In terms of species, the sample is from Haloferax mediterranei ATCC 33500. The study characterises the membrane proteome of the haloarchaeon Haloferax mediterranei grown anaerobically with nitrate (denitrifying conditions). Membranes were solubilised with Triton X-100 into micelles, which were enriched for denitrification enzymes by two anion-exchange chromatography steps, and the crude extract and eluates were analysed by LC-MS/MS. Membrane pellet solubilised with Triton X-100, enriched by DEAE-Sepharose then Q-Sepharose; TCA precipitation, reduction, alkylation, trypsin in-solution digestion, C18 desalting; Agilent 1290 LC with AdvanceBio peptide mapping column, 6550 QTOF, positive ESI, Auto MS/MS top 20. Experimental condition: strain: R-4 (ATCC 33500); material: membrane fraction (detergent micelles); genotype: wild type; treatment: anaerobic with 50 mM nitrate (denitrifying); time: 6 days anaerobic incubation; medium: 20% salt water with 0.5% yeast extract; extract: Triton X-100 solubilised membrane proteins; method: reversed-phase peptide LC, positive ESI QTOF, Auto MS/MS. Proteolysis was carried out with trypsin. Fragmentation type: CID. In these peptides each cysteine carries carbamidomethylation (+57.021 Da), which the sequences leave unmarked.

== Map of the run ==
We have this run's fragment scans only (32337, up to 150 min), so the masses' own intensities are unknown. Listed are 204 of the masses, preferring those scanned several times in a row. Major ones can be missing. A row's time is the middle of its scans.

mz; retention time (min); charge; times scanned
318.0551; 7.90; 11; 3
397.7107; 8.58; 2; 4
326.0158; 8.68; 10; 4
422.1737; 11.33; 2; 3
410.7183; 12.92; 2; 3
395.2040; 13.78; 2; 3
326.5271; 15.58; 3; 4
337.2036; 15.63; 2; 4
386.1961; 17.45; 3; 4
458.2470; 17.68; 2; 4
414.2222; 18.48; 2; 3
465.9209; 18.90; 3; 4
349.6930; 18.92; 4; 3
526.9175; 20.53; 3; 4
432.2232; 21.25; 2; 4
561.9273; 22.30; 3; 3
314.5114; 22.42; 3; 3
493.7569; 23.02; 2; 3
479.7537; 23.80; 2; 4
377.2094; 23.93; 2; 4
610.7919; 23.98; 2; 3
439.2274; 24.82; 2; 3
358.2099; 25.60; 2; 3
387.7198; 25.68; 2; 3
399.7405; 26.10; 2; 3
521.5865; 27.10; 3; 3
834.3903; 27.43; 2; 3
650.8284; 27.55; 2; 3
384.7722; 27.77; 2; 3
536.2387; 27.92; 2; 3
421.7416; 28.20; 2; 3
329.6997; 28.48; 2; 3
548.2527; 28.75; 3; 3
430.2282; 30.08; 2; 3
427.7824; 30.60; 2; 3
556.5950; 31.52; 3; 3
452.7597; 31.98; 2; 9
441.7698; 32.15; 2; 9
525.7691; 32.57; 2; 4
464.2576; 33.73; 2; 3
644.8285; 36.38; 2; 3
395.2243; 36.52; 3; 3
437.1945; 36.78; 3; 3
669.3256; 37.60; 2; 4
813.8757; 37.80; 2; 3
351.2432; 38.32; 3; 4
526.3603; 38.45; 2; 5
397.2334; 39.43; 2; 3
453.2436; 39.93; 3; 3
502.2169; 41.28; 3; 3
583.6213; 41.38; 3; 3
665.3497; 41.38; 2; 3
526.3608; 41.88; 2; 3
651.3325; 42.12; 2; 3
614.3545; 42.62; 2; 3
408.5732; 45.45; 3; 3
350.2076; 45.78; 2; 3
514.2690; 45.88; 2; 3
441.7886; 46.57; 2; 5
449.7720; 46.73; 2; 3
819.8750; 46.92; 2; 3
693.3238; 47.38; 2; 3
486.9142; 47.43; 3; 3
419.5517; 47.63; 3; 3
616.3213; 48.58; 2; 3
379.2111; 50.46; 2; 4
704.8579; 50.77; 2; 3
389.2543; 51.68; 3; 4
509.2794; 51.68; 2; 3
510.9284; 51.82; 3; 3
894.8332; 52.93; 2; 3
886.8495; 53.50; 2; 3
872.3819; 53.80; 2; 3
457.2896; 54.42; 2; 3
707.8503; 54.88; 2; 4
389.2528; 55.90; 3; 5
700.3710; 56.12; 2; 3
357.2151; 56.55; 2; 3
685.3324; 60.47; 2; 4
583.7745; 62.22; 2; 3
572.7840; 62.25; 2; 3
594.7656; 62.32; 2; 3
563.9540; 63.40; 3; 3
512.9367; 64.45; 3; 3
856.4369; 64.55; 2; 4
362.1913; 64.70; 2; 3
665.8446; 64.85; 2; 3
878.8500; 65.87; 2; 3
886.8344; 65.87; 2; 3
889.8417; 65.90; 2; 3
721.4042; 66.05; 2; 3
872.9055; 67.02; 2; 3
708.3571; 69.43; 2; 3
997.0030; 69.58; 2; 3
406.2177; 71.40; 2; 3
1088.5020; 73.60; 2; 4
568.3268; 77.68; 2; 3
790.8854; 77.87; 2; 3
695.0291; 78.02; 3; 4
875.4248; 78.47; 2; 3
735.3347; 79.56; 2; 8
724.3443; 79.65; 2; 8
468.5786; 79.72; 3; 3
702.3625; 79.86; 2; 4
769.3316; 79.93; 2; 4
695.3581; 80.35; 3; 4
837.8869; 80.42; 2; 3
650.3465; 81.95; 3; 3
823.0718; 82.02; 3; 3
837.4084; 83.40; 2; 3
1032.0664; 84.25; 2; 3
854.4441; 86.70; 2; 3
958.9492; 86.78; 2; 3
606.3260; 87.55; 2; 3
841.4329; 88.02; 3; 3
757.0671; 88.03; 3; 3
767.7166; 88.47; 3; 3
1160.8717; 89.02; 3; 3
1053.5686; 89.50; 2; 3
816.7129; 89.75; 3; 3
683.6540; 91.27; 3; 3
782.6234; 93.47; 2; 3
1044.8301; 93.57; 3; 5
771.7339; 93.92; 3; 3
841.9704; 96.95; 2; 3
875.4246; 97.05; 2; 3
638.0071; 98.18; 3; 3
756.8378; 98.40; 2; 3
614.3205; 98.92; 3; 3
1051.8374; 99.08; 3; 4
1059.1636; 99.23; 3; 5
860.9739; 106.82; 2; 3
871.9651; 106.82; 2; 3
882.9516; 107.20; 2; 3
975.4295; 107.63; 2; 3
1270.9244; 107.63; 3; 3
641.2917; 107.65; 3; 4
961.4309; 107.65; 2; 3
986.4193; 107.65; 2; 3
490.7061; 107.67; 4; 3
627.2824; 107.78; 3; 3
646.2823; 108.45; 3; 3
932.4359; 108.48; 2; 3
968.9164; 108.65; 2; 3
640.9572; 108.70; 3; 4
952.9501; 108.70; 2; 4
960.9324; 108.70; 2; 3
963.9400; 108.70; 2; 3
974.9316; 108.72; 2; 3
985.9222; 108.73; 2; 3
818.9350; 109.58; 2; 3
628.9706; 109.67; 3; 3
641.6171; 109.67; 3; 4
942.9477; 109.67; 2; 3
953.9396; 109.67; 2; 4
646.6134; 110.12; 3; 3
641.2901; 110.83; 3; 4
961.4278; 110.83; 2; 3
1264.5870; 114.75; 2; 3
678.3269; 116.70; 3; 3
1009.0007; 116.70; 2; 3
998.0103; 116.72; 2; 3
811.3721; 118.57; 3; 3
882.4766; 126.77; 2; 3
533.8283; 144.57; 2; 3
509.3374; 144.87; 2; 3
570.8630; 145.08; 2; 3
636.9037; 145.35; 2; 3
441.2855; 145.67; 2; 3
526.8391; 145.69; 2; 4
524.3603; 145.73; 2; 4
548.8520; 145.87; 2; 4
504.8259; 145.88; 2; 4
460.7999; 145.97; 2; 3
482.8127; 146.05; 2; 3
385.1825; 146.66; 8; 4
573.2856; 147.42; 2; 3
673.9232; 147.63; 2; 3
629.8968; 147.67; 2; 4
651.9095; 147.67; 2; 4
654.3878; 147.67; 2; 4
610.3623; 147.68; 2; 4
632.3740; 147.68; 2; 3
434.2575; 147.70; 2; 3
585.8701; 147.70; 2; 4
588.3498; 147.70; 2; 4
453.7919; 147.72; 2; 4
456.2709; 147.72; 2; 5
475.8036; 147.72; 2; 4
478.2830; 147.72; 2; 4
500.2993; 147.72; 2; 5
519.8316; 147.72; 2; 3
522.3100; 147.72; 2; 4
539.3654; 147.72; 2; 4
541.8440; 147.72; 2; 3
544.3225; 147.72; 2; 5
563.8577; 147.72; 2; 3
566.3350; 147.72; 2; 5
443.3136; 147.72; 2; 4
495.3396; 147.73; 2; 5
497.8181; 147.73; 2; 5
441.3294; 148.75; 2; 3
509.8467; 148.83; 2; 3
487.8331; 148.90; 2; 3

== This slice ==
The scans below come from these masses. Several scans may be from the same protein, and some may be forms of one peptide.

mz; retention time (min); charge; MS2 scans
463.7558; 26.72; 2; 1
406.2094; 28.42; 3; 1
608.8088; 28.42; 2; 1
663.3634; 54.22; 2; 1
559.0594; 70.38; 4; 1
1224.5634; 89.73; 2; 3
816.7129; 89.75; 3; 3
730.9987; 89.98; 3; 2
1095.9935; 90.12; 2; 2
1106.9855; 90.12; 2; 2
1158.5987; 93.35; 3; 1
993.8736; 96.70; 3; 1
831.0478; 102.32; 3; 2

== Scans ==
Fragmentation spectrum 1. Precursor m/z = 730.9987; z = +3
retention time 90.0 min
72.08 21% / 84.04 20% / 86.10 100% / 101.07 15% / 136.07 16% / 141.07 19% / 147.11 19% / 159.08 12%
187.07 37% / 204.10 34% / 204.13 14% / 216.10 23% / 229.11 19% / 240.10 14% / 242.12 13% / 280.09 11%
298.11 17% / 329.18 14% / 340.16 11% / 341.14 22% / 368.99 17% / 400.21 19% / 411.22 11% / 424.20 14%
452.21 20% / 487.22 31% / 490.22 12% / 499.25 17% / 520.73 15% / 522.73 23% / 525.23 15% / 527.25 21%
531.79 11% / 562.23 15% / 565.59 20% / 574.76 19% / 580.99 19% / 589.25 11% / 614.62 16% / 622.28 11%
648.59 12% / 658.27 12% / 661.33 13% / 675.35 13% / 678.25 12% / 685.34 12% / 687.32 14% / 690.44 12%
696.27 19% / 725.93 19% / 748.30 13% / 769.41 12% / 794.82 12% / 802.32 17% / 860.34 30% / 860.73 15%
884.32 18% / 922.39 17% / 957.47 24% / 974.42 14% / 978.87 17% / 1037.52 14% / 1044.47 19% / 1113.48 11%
Peptide matches:
#1 TPEQAMSDLASQLEQTEQNA - low, 60%
#2 another sequence or form - low, 40%
Interpreted peaks: 84.04 [immonium E-H2O]; 86.10 [immonium L/I]; 187.07 [y2-NH3]; 204.10 [y2]; 329.18 [SQL internal]; 499.25 [a5]; 527.25 [b5]; 802.32 [y7-NH3]; 860.34 [b8]; 1044.47 [b10]; 1113.48 [b11-H2O]

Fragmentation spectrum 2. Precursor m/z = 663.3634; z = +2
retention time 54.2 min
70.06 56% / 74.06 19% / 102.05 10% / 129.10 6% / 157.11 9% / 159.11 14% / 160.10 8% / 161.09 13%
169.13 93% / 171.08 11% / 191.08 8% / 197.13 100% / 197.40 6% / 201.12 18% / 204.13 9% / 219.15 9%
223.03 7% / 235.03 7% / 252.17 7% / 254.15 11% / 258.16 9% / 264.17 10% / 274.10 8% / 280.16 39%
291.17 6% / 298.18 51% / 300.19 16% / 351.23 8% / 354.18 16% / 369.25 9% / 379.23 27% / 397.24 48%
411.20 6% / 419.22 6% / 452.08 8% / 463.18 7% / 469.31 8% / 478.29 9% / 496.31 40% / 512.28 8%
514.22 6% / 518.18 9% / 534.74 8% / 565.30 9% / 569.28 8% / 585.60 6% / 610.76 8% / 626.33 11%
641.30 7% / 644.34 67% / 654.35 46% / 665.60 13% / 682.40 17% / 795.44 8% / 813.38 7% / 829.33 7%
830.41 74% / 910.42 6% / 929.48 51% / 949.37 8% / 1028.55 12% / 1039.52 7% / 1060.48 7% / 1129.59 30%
Peptide matches:
#1 PVTVVWPQQSGK - very high, 99%
Interpreted peaks: 70.06 [immonium P]; 74.06 [immonium T]; 169.13 [a2]; 197.13 [b2]; 201.12 [VT internal]; 280.16 [b3-H2O]; 298.18 [b3]; 354.18 [PQQ internal]; 379.23 [b4-H2O]; 397.24 [b4]; 419.22 [y4]; 496.31 [b5]; 565.30 [y10(2+)]; 626.33 [y6-H2O]; 644.34 [y6]; 654.35 [parent-H2O(2+)]; 682.40 [b6]; 813.38 [y7-NH3]; 830.41 [y7]; 929.48 [y8]; 1028.55 [y9]; 1129.59 [y10]

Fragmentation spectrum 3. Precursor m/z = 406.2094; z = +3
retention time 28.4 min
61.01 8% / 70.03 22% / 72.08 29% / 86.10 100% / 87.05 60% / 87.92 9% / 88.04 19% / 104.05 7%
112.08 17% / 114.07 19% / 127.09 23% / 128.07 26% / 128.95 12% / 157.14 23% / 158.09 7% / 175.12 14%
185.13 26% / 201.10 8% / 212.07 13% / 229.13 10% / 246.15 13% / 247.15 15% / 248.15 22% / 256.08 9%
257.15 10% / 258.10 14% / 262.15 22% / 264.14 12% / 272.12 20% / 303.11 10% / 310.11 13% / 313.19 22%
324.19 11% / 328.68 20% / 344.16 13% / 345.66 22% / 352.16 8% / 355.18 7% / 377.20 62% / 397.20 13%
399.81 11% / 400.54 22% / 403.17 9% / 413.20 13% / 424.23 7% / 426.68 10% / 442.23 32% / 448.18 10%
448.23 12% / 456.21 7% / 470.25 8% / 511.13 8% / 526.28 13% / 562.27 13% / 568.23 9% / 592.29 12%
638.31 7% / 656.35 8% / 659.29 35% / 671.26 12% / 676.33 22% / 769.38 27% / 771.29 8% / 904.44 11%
Peptide matches:
#1 IAQEVNNAMAR - very high, 99%
Interpreted peaks: 72.08 [immonium V]; 86.10 [immonium L/I]; 87.05 [immonium N]; 104.05 [immonium M]; 158.09 [y1-NH3]; 185.13 [b2]; 229.13 [y2-NH3]; 246.15 [y2]; 313.19 [b3]; 377.20 [y3]; 400.54 [parent-NH3(3+)]; 442.23 [b4]; 448.23 [y4]; 562.27 [y5]; 638.31 [b6-NH3]; 659.29 [y6-NH3]; 676.33 [y6]; 769.38 [b7]; 904.44 [y8]

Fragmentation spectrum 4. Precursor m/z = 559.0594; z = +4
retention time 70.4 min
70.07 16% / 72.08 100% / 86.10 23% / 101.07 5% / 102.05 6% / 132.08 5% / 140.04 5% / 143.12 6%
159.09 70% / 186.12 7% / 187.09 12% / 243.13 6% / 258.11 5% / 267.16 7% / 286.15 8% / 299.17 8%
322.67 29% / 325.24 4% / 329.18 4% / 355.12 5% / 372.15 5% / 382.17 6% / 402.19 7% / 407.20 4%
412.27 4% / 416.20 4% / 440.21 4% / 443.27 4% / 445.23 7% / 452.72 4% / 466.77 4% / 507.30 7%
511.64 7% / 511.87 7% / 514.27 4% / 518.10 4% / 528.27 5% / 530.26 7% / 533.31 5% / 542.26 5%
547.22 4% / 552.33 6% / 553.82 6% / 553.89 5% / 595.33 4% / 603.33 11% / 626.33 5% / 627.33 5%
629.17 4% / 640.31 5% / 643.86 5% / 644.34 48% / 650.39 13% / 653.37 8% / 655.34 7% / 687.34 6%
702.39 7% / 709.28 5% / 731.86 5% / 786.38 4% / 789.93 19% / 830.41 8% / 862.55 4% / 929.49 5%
Relative to scan 2, the neutral mass is about 907.50 Da heavier. Shared peaks include that scan's y6, y7 and y8.
Peptide matches:
#1 VAGENAIPRPVTVVWPQQSGK - high, 90%
Interpreted peaks: 70.07 [immonium P]; 72.08 [immonium V]; 86.10 [immonium L/I]; 101.07 [immonium Q]; 102.05 [immonium E]; 143.12 [a2]; 159.09 [immonium W]; 186.12 [y2-H2O]; 258.11 [AGE internal]; 286.15 [VW internal]; 299.17 [NAI internal]; 322.67 [y6(2+)]; 372.15 [AGEN internal]; 402.19 [y4-NH3]; 407.20 [y7-NH3(2+)]; 530.26 [y5-NH3]; 542.26 [b6]; 603.33 [b12(2+)]; 626.33 [y6-H2O]; 643.86 [b13-H2O(2+)]; 644.34 [y6]; 650.39 [PRPVTV internal]; 655.34 [b7]; 702.39 [b14(2+)]; 789.93 [y14(2+)]; 830.41 [y7]; 929.49 [y8]

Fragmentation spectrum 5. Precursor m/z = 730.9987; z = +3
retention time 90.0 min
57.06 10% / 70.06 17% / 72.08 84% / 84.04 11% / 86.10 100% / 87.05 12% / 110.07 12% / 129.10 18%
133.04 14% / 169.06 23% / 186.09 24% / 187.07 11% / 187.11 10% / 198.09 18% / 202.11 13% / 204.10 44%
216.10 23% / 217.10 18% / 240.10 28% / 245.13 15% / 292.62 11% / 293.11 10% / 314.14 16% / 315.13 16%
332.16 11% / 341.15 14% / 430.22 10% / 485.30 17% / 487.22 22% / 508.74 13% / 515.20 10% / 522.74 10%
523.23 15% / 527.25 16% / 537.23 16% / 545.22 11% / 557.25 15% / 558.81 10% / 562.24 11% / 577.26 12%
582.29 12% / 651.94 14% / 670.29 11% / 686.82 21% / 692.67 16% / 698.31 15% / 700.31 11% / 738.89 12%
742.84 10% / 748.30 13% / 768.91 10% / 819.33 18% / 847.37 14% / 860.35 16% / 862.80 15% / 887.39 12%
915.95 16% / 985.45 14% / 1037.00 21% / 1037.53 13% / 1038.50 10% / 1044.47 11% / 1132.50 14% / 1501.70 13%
Peptide matches:
#1 TPEQAMSDLASQLEQTEQNA - high, 90%
Interpreted peaks: 70.06 [immonium P]; 84.04 [immonium E-H2O]; 86.10 [immonium L/I]; 87.05 [immonium N]; 186.09 [y2-H2O]; 187.07 [y2-NH3]; 204.10 [y2]; 315.13 [y3-NH3]; 332.16 [y3]; 487.22 [QTEQ internal]; 527.25 [b5]; 545.22 [y5-NH3]; 562.24 [y5]; 860.35 [b8]; 1044.47 [b10]; 1501.70 [b14]

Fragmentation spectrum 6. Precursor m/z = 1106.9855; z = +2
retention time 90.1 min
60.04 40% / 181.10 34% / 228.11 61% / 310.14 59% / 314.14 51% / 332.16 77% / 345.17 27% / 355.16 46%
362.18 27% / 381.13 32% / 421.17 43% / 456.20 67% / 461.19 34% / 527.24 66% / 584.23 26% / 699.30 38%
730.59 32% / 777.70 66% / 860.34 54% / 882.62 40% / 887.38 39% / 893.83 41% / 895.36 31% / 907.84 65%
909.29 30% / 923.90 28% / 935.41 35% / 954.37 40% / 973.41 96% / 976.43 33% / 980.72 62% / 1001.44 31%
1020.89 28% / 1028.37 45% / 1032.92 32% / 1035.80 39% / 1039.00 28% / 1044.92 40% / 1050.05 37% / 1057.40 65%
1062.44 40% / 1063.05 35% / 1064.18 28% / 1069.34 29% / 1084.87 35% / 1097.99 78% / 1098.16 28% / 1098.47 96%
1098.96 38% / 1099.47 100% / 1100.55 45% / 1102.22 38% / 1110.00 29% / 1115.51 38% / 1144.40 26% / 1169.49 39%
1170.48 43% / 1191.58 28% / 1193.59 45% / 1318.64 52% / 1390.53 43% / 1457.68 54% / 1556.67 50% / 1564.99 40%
Peptide matches:
#1 TPEQAMSDLASQLEQTEQNA + a sodium ion in place of a proton (+21.982 Da) (site open) - low, 40%
#2 another sequence or form - low, 60%
Interpreted peaks: 181.10 [b2-H2O]; 310.14 [b3-H2O]; 314.14 [y3-H2O]; 332.16 [y3]; 355.16 [PEQ internal]; 381.13 [QTE(+21.98) internal]; 456.20 [b4]; 527.24 [b5]; 584.23 [y5]; 860.34 [b8]; 973.41 [b9]; 1097.99 [parent-H2O(2+)]; 1098.47 [parent-NH3(2+)]; 1169.49 [y10]

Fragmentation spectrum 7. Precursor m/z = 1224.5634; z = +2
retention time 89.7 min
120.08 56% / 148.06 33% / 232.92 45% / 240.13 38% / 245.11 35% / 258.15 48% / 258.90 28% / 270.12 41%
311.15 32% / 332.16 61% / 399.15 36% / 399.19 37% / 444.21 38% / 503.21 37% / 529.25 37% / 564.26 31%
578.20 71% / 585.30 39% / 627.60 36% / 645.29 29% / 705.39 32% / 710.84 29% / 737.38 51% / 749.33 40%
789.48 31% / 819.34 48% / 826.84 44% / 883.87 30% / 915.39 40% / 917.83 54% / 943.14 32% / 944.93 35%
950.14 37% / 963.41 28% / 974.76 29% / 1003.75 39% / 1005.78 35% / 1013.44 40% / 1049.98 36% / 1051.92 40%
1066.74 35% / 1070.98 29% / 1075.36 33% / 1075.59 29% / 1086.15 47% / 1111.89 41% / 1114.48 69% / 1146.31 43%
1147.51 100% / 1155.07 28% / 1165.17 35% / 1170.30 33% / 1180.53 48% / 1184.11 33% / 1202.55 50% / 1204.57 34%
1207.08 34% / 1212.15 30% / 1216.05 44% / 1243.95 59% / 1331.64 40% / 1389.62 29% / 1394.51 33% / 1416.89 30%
Peptide matches:
#1 EKTPEQAMSDLASQLEQTEQNA - high, 90%
Interpreted peaks: 240.13 [b2-H2O]; 258.15 [b2]; 332.16 [y3]; 585.30 [b5]; 819.34 [y7]; 915.39 [y8-NH3]; 1049.98 [b19-H2O(2+)]; 1114.48 [b20-NH3(2+)]; 1147.51 [y10]; 1216.05 [parent-NH3(2+)]; 1331.64 [y12]

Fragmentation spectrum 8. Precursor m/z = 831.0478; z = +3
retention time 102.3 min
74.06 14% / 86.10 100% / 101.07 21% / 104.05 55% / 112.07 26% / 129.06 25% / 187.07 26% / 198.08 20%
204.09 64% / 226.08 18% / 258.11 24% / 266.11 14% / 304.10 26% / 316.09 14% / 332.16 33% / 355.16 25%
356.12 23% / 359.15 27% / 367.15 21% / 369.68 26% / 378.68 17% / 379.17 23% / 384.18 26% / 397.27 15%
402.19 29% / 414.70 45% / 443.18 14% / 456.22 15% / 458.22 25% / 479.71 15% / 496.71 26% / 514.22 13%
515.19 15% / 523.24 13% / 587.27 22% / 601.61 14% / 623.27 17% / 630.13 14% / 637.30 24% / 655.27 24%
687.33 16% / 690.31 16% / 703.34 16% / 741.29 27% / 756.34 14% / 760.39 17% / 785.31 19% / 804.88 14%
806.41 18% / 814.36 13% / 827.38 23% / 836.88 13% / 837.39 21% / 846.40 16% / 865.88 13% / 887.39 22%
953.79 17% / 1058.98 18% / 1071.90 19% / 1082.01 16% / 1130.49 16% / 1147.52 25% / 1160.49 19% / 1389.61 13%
Peptide matches:
#1 EK(+43.01)TPEQAMSDLASQLEQTEQNA - very low, 35%
#2 another sequence or form - moderate, 65%
Interpreted peaks: 86.10 [immonium L/I]; 101.07 [immonium Q]; 104.05 [immonium M]; 187.07 [y2-NH3]; 204.09 [y2]; 332.16 [y3]; 355.16 [PEQ internal]; 369.68 [b6-H2O(2+)]; 378.68 [b6(2+)]; 384.18 [b3-H2O]; 402.19 [b3]; 514.22 [b9-H2O(2+)]; 523.24 [b9(2+)]; 637.30 [b11(2+)]; 690.31 [y6]; 756.34 [b6]; 827.38 [b7]; 1130.49 [y10-NH3]; 1147.52 [y10]; 1160.49 [b10]

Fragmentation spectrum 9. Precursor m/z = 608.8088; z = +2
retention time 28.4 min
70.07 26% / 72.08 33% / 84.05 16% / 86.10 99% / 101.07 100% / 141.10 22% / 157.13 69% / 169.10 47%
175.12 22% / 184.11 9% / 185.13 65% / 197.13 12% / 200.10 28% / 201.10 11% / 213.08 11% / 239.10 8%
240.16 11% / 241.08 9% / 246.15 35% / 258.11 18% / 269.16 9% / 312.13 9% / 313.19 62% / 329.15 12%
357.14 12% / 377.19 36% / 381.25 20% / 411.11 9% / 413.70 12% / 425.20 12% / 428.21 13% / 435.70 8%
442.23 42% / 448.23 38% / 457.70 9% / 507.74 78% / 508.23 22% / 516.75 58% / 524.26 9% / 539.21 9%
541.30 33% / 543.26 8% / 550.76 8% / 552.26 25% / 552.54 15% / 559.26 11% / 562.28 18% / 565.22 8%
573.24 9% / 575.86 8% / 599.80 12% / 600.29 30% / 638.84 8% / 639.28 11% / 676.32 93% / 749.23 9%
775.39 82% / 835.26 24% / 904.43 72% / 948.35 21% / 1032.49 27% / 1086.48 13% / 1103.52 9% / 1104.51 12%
The same neutral mass as scan 3, in a different charge state and at about the same time. Recurring here: that scan's b3, b4, y2, y3, y4, y5, y6 and y8.
Peptide matches:
#1 IAQEVNNAMAR - very high, 99%
Interpreted peaks: 72.08 [immonium V]; 86.10 [immonium L/I]; 101.07 [immonium Q]; 157.13 [a2]; 175.12 [y1]; 185.13 [b2]; 200.10 [AQ internal]; 246.15 [y2]; 258.11 [QE internal]; 313.19 [b3]; 377.19 [y3]; 425.20 [b4-NH3]; 428.21 [AQEV internal]; 442.23 [b4]; 448.23 [y4]; 507.74 [y9-H2O(2+)]; 508.23 [y9-NH3(2+)]; 516.75 [y9(2+)]; 524.26 [b5-NH3]; 541.30 [b5]; 543.26 [y10-H2O(2+)]; 552.26 [y10(2+)]; 562.28 [y5]; 599.80 [parent-H2O(2+)]; 600.29 [parent-NH3(2+)]; 676.32 [y6]; 775.39 [y7]; 904.43 [y8]; 1032.49 [y9]; 1086.48 [y10-NH3]; 1103.52 [y10]

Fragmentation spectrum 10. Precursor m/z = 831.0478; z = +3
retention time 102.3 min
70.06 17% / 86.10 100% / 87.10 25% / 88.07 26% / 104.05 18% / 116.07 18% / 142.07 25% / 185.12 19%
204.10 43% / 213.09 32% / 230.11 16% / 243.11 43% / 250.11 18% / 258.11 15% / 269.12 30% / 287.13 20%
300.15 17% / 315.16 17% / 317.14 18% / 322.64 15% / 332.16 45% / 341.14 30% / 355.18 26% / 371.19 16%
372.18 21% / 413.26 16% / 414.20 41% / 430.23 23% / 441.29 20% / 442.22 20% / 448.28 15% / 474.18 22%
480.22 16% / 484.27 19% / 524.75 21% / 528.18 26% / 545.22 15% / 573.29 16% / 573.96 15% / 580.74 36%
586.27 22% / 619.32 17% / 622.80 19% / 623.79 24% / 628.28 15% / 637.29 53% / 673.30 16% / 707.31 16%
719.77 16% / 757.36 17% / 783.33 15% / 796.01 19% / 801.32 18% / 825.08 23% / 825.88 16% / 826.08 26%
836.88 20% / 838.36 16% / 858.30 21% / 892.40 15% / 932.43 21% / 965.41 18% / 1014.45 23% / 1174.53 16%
Peptide matches: unassigned

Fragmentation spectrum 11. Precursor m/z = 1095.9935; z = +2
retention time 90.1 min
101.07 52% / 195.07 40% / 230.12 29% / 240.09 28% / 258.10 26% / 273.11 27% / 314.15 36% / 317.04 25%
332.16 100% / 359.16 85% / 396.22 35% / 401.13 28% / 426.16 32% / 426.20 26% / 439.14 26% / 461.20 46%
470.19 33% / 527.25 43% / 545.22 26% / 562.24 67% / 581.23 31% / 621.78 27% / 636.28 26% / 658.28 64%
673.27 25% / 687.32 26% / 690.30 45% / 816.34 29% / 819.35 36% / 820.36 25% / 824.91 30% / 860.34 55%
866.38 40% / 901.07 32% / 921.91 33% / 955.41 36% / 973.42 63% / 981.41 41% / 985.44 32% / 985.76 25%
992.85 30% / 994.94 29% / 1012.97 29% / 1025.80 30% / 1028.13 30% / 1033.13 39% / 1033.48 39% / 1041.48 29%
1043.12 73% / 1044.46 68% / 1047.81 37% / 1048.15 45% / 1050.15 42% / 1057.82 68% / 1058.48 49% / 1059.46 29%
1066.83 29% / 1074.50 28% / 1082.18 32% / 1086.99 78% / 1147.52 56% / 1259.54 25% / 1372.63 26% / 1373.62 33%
The same neutral mass as scan 5, at another charge and at about the same time. Shared peaks include that scan's b5, b8, b10, y3 and y5.
Peptide matches:
#1 TPEQAMSDLASQLEQTEQNA - very high, 99%
Interpreted peaks: 101.07 [immonium Q]; 314.15 [y3-H2O]; 332.16 [y3]; 359.16 [EQT internal]; 426.20 [PEQA internal]; 461.20 [y4]; 527.25 [b5]; 545.22 [y5-NH3]; 562.24 [y5]; 658.28 [b6]; 673.27 [y6-NH3]; 690.30 [y6]; 819.35 [y7]; 860.34 [b8]; 955.41 [b9-H2O]; 973.42 [b9]; 1044.46 [b10]; 1086.99 [parent-H2O(2+)]; 1147.52 [y10]; 1259.54 [b12]; 1372.63 [b13]; 1373.62 [b13+i]

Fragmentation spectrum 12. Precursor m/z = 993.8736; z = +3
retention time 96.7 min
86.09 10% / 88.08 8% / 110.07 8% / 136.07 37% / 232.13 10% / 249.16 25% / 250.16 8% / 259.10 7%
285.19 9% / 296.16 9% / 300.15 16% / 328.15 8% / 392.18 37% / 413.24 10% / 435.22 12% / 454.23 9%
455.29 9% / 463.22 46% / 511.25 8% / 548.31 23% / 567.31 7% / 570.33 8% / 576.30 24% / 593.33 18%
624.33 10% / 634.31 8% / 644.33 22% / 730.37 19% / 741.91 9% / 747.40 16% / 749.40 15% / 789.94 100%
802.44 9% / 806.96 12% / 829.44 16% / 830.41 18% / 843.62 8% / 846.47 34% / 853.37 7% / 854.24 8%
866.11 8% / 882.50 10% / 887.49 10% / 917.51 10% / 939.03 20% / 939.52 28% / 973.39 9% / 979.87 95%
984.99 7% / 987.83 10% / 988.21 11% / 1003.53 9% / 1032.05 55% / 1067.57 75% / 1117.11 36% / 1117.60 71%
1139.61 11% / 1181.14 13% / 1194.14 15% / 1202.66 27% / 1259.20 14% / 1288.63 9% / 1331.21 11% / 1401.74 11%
Peptide matches:
#1 YLDALK(+43.01)VAGENAIPRPVTVVWPQQSGK - low, 40%
#2 another sequence or form - low, 60%
Interpreted peaks: 86.09 [immonium L/I]; 136.07 [immonium Y]; 249.16 [a2]; 285.19 [LK(+43.01) internal]; 300.15 [LDA internal]; 392.18 [b3]; 413.24 [LDAL internal]; 435.22 [a4]; 455.29 [ALK(+43.01)V internal]; 463.22 [b4]; 548.31 [a5]; 576.30 [b5]; 644.33 [y6]; 730.37 [b6-NH3]; 747.40 [b6]; 789.94 [y14(2+)]; 829.44 [b7-NH3]; 830.41 [y7]; 846.47 [b7]; 917.51 [b8]; 939.03 [y17(2+)]; 939.52 [y26(3+)]; 988.21 [parent-NH3(3+)]; 1003.53 [y18(2+)]; 1032.05 [y19(2+)]; 1067.57 [y20(2+)]; 1117.11 [y21(2+)]; 1117.60 [y21(2+)+i]; 1194.14 [y22-NH3(2+)]; 1202.66 [y22(2+)]; 1259.20 [y23(2+)]; 1288.63 [b12]; 1401.74 [b13]

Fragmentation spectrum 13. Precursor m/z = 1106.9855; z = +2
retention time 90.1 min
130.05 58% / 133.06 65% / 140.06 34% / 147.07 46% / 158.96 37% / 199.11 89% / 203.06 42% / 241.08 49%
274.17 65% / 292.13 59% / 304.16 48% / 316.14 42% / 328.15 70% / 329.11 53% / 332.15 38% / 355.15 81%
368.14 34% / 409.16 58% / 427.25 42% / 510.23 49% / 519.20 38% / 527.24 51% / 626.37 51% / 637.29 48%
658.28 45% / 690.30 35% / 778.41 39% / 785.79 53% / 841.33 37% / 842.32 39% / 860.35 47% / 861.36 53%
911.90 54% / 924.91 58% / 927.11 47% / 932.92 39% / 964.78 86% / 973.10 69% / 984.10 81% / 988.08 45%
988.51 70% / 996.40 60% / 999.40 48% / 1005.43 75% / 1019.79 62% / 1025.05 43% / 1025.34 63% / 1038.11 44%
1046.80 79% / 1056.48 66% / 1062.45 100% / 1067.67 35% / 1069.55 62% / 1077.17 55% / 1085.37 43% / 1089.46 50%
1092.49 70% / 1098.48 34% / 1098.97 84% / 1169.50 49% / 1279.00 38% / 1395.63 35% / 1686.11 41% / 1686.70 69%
Peptide matches:
#1 TPEQAMSDLASQLEQTEQNA with a sodium ion in place of a proton (+21.982 Da); the site is not settled - low, 40%
#2 another sequence or form - low, 60%
Interpreted peaks: 199.11 [b2]; 328.15 [b3]; 332.15 [y3]; 510.23 [b5-NH3]; 527.24 [b5]; 658.28 [b6]; 690.30 [y6]; 841.33 [y7]; 842.32 [b8-H2O]; 860.35 [b8]; 1098.48 [parent-NH3(2+)]; 1169.50 [y10]; 1686.70 [y15]

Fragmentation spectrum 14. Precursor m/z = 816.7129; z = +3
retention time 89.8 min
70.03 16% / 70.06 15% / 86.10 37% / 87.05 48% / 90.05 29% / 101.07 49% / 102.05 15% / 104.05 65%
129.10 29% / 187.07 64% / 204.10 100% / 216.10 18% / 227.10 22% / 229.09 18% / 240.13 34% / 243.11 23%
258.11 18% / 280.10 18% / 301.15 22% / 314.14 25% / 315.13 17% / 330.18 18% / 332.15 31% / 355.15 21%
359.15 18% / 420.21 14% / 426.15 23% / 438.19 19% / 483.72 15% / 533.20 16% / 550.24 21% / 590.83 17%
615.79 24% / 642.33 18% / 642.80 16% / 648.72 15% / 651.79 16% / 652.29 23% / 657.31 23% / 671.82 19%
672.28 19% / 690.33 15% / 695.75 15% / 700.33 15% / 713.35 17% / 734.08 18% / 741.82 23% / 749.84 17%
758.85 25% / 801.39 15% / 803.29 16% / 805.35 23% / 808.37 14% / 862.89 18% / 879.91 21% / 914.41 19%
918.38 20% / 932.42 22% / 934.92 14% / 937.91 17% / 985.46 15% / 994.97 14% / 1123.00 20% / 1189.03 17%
Peptide matches:
#1 EKTPEQAMSDLASQLEQTEQNA - high, 90%
Interpreted peaks: 70.06 [immonium P]; 86.10 [immonium L/I]; 87.05 [immonium N]; 90.05 [y1]; 101.07 [immonium Q]; 102.05 [a1]; 104.05 [immonium M]; 187.07 [y2-NH3]; 204.10 [y2]; 227.10 [PE internal]; 240.13 [b2-H2O]; 243.11 [QN internal]; 258.11 [EQ internal]; 315.13 [y3-NH3]; 332.15 [y3]; 550.24 [b10-H2O(2+)]; 615.79 [b11(2+)]; 642.80 [b12-NH3(2+)]; 713.35 [b6]; 749.84 [b14-H2O(2+)]; 758.85 [b14(2+)]; 879.91 [b16(2+)]; 914.41 [y8-H2O]; 932.42 [y8]; 934.92 [b17-H2O(2+)]; 985.46 [b18-H2O(2+)]; 1123.00 [b20(2+)]

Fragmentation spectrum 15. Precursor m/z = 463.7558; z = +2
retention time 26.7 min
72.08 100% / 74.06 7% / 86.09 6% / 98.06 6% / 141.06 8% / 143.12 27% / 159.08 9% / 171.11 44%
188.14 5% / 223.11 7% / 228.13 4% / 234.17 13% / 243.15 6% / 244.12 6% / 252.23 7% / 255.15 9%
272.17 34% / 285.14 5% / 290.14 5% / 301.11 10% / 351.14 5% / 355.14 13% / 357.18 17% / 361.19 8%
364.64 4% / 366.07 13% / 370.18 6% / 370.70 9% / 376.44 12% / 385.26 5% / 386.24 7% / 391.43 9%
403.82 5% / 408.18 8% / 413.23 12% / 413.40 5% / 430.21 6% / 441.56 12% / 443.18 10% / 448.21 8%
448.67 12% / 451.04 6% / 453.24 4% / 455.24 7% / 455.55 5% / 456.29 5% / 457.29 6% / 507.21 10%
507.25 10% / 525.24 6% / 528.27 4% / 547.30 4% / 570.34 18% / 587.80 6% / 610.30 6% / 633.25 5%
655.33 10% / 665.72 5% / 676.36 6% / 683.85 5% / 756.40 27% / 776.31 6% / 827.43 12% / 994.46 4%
Peptide matches:
#1 VAGENAIPR - very high, 99%
Interpreted peaks: 72.08 [immonium V]; 86.09 [immonium L/I]; 143.12 [a2]; 171.11 [b2]; 228.13 [b3]; 255.15 [y2-NH3]; 272.17 [y2]; 357.18 [b4]; 385.26 [y3]; 455.24 [parent-NH3(2+)]; 456.29 [y4]; 525.24 [b6-NH3]; 570.34 [y5]; 655.33 [b7]; 756.40 [y7]; 827.43 [y8]

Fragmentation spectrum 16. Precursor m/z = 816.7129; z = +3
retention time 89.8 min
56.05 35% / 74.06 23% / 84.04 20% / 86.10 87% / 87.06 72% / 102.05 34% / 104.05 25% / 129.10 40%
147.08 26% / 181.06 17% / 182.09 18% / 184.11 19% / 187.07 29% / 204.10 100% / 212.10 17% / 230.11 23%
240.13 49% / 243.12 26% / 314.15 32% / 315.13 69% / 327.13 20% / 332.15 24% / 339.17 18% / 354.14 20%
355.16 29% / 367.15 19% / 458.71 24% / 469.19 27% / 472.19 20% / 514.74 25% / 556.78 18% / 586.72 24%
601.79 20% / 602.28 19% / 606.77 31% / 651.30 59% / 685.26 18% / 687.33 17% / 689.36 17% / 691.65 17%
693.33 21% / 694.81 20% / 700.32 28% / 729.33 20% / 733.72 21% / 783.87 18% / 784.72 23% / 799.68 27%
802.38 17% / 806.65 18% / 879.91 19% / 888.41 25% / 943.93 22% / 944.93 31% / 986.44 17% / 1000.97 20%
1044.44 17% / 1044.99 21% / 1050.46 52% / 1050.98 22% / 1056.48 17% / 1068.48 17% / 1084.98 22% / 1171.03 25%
The same precursor as scan 14 and at about the same time. Recurring here: that scan's b16(2+), y2 and y3.
Peptide matches:
#1 EKTPEQAMSDLASQLEQTEQNA - high, 90%
Interpreted peaks: 74.06 [immonium T]; 84.04 [immonium E-H2O]; 86.10 [immonium L/I]; 87.06 [immonium N]; 102.05 [a1]; 104.05 [immonium M]; 187.07 [y2-NH3]; 204.10 [y2]; 240.13 [b2-H2O]; 315.13 [y3-NH3]; 332.15 [y3]; 606.77 [b11-H2O(2+)]; 651.30 [b12(2+)]; 694.81 [b13(2+)]; 879.91 [b16(2+)]; 943.93 [b17(2+)]; 1050.46 [b19-NH3(2+)]; 1171.03 [b21-H2O(2+)]

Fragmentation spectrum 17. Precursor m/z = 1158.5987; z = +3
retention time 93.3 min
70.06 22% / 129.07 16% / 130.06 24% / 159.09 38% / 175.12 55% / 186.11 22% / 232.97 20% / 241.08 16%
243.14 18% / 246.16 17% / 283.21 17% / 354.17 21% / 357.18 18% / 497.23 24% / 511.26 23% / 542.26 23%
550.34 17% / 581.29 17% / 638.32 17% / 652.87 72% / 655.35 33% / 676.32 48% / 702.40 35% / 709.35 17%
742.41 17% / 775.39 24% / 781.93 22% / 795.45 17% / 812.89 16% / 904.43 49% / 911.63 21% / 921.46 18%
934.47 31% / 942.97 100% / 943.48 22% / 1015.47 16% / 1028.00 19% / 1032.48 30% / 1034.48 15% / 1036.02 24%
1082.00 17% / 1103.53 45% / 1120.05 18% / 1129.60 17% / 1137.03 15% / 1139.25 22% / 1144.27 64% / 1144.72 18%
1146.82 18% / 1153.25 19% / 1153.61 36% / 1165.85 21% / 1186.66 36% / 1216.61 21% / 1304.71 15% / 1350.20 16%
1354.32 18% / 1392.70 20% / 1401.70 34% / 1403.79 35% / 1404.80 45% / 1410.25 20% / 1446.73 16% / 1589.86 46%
Peptide matches:
#1 VAGENAIPRPVTVVWPQQSGK(+43.01)IAQEVNNAMAR - very low, 35%
#2 another sequence or form - moderate, 65%
Interpreted peaks: 70.06 [immonium P]; 129.07 [AG internal]; 159.09 [immonium W]; 175.12 [y1]; 246.16 [y2]; 357.18 [b4]; 542.26 [b6]; 638.32 [b7-NH3]; 652.87 [b13(2+)]; 655.35 [b7]; 676.32 [y6]; 702.40 [b14(2+)]; 775.39 [y7]; 795.45 [b15(2+)]; 904.43 [y8]; 934.47 [y17-NH3(2+)]; 942.97 [y17(2+)]; 1015.47 [y9-NH3]; 1032.48 [y9]; 1036.02 [y18(2+)]; 1103.53 [y10]; 1129.60 [b21(2+)]; 1216.61 [y11]; 1304.71 [b13]; 1350.20 [b25(2+)]; 1401.70 [y25-NH3(2+)]; 1403.79 [b14]; 1404.80 [b14+i]; 1410.25 [y25(2+)]; 1589.86 [b15]

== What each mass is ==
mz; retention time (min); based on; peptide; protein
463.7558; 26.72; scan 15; VAGENAIPR; rbsB-2
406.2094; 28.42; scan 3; IAQEVNNAMAR; rbsB-2
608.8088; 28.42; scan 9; IAQEVNNAMAR; rbsB-2
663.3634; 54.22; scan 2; PVTVVWPQQSGK; rbsB-2
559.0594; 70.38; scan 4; VAGENAIPRPVTVVWPQQSGK; rbsB-2
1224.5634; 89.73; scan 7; EKTPEQAMSDLASQLEQTEQNA; rbsB-2
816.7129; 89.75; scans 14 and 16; EKTPEQAMSDLASQLEQTEQNA; rbsB-2
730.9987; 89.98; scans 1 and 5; TPEQAMSDLASQLEQTEQNA; rbsB-2
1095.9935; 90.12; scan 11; TPEQAMSDLASQLEQTEQNA; rbsB-2
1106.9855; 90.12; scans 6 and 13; TPEQAMSDLASQLEQTEQNA with a sodium ion in place of a proton (+21.982 Da) (unlocalised) (only a guess); rbsB-2, if the peptide is right
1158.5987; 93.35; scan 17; VAGENAIPRPVTVVWPQQSGK(+43.01)IAQEVNNAMAR (only a guess); rbsB-2, if the peptide is right
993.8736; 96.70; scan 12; YLDALK(+43.01)VAGENAIPRPVTVVWPQQSGK (only a guess); rbsB-2, if the peptide is right
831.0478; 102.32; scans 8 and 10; EK(+43.01)TPEQAMSDLASQLEQTEQNA (only a guess); rbsB-2, if the peptide is right

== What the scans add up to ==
- Scans 2, 3, 4, 5, 7, 9, 11, 14, 15 and 16: 6 peptides of Extracellular solute-binding protein (rbsB-2, I3R826). These scans cover residues 458-511 of its 511 residues. Scans 1, 6, 8, 12, 13 and 17 may belong here too.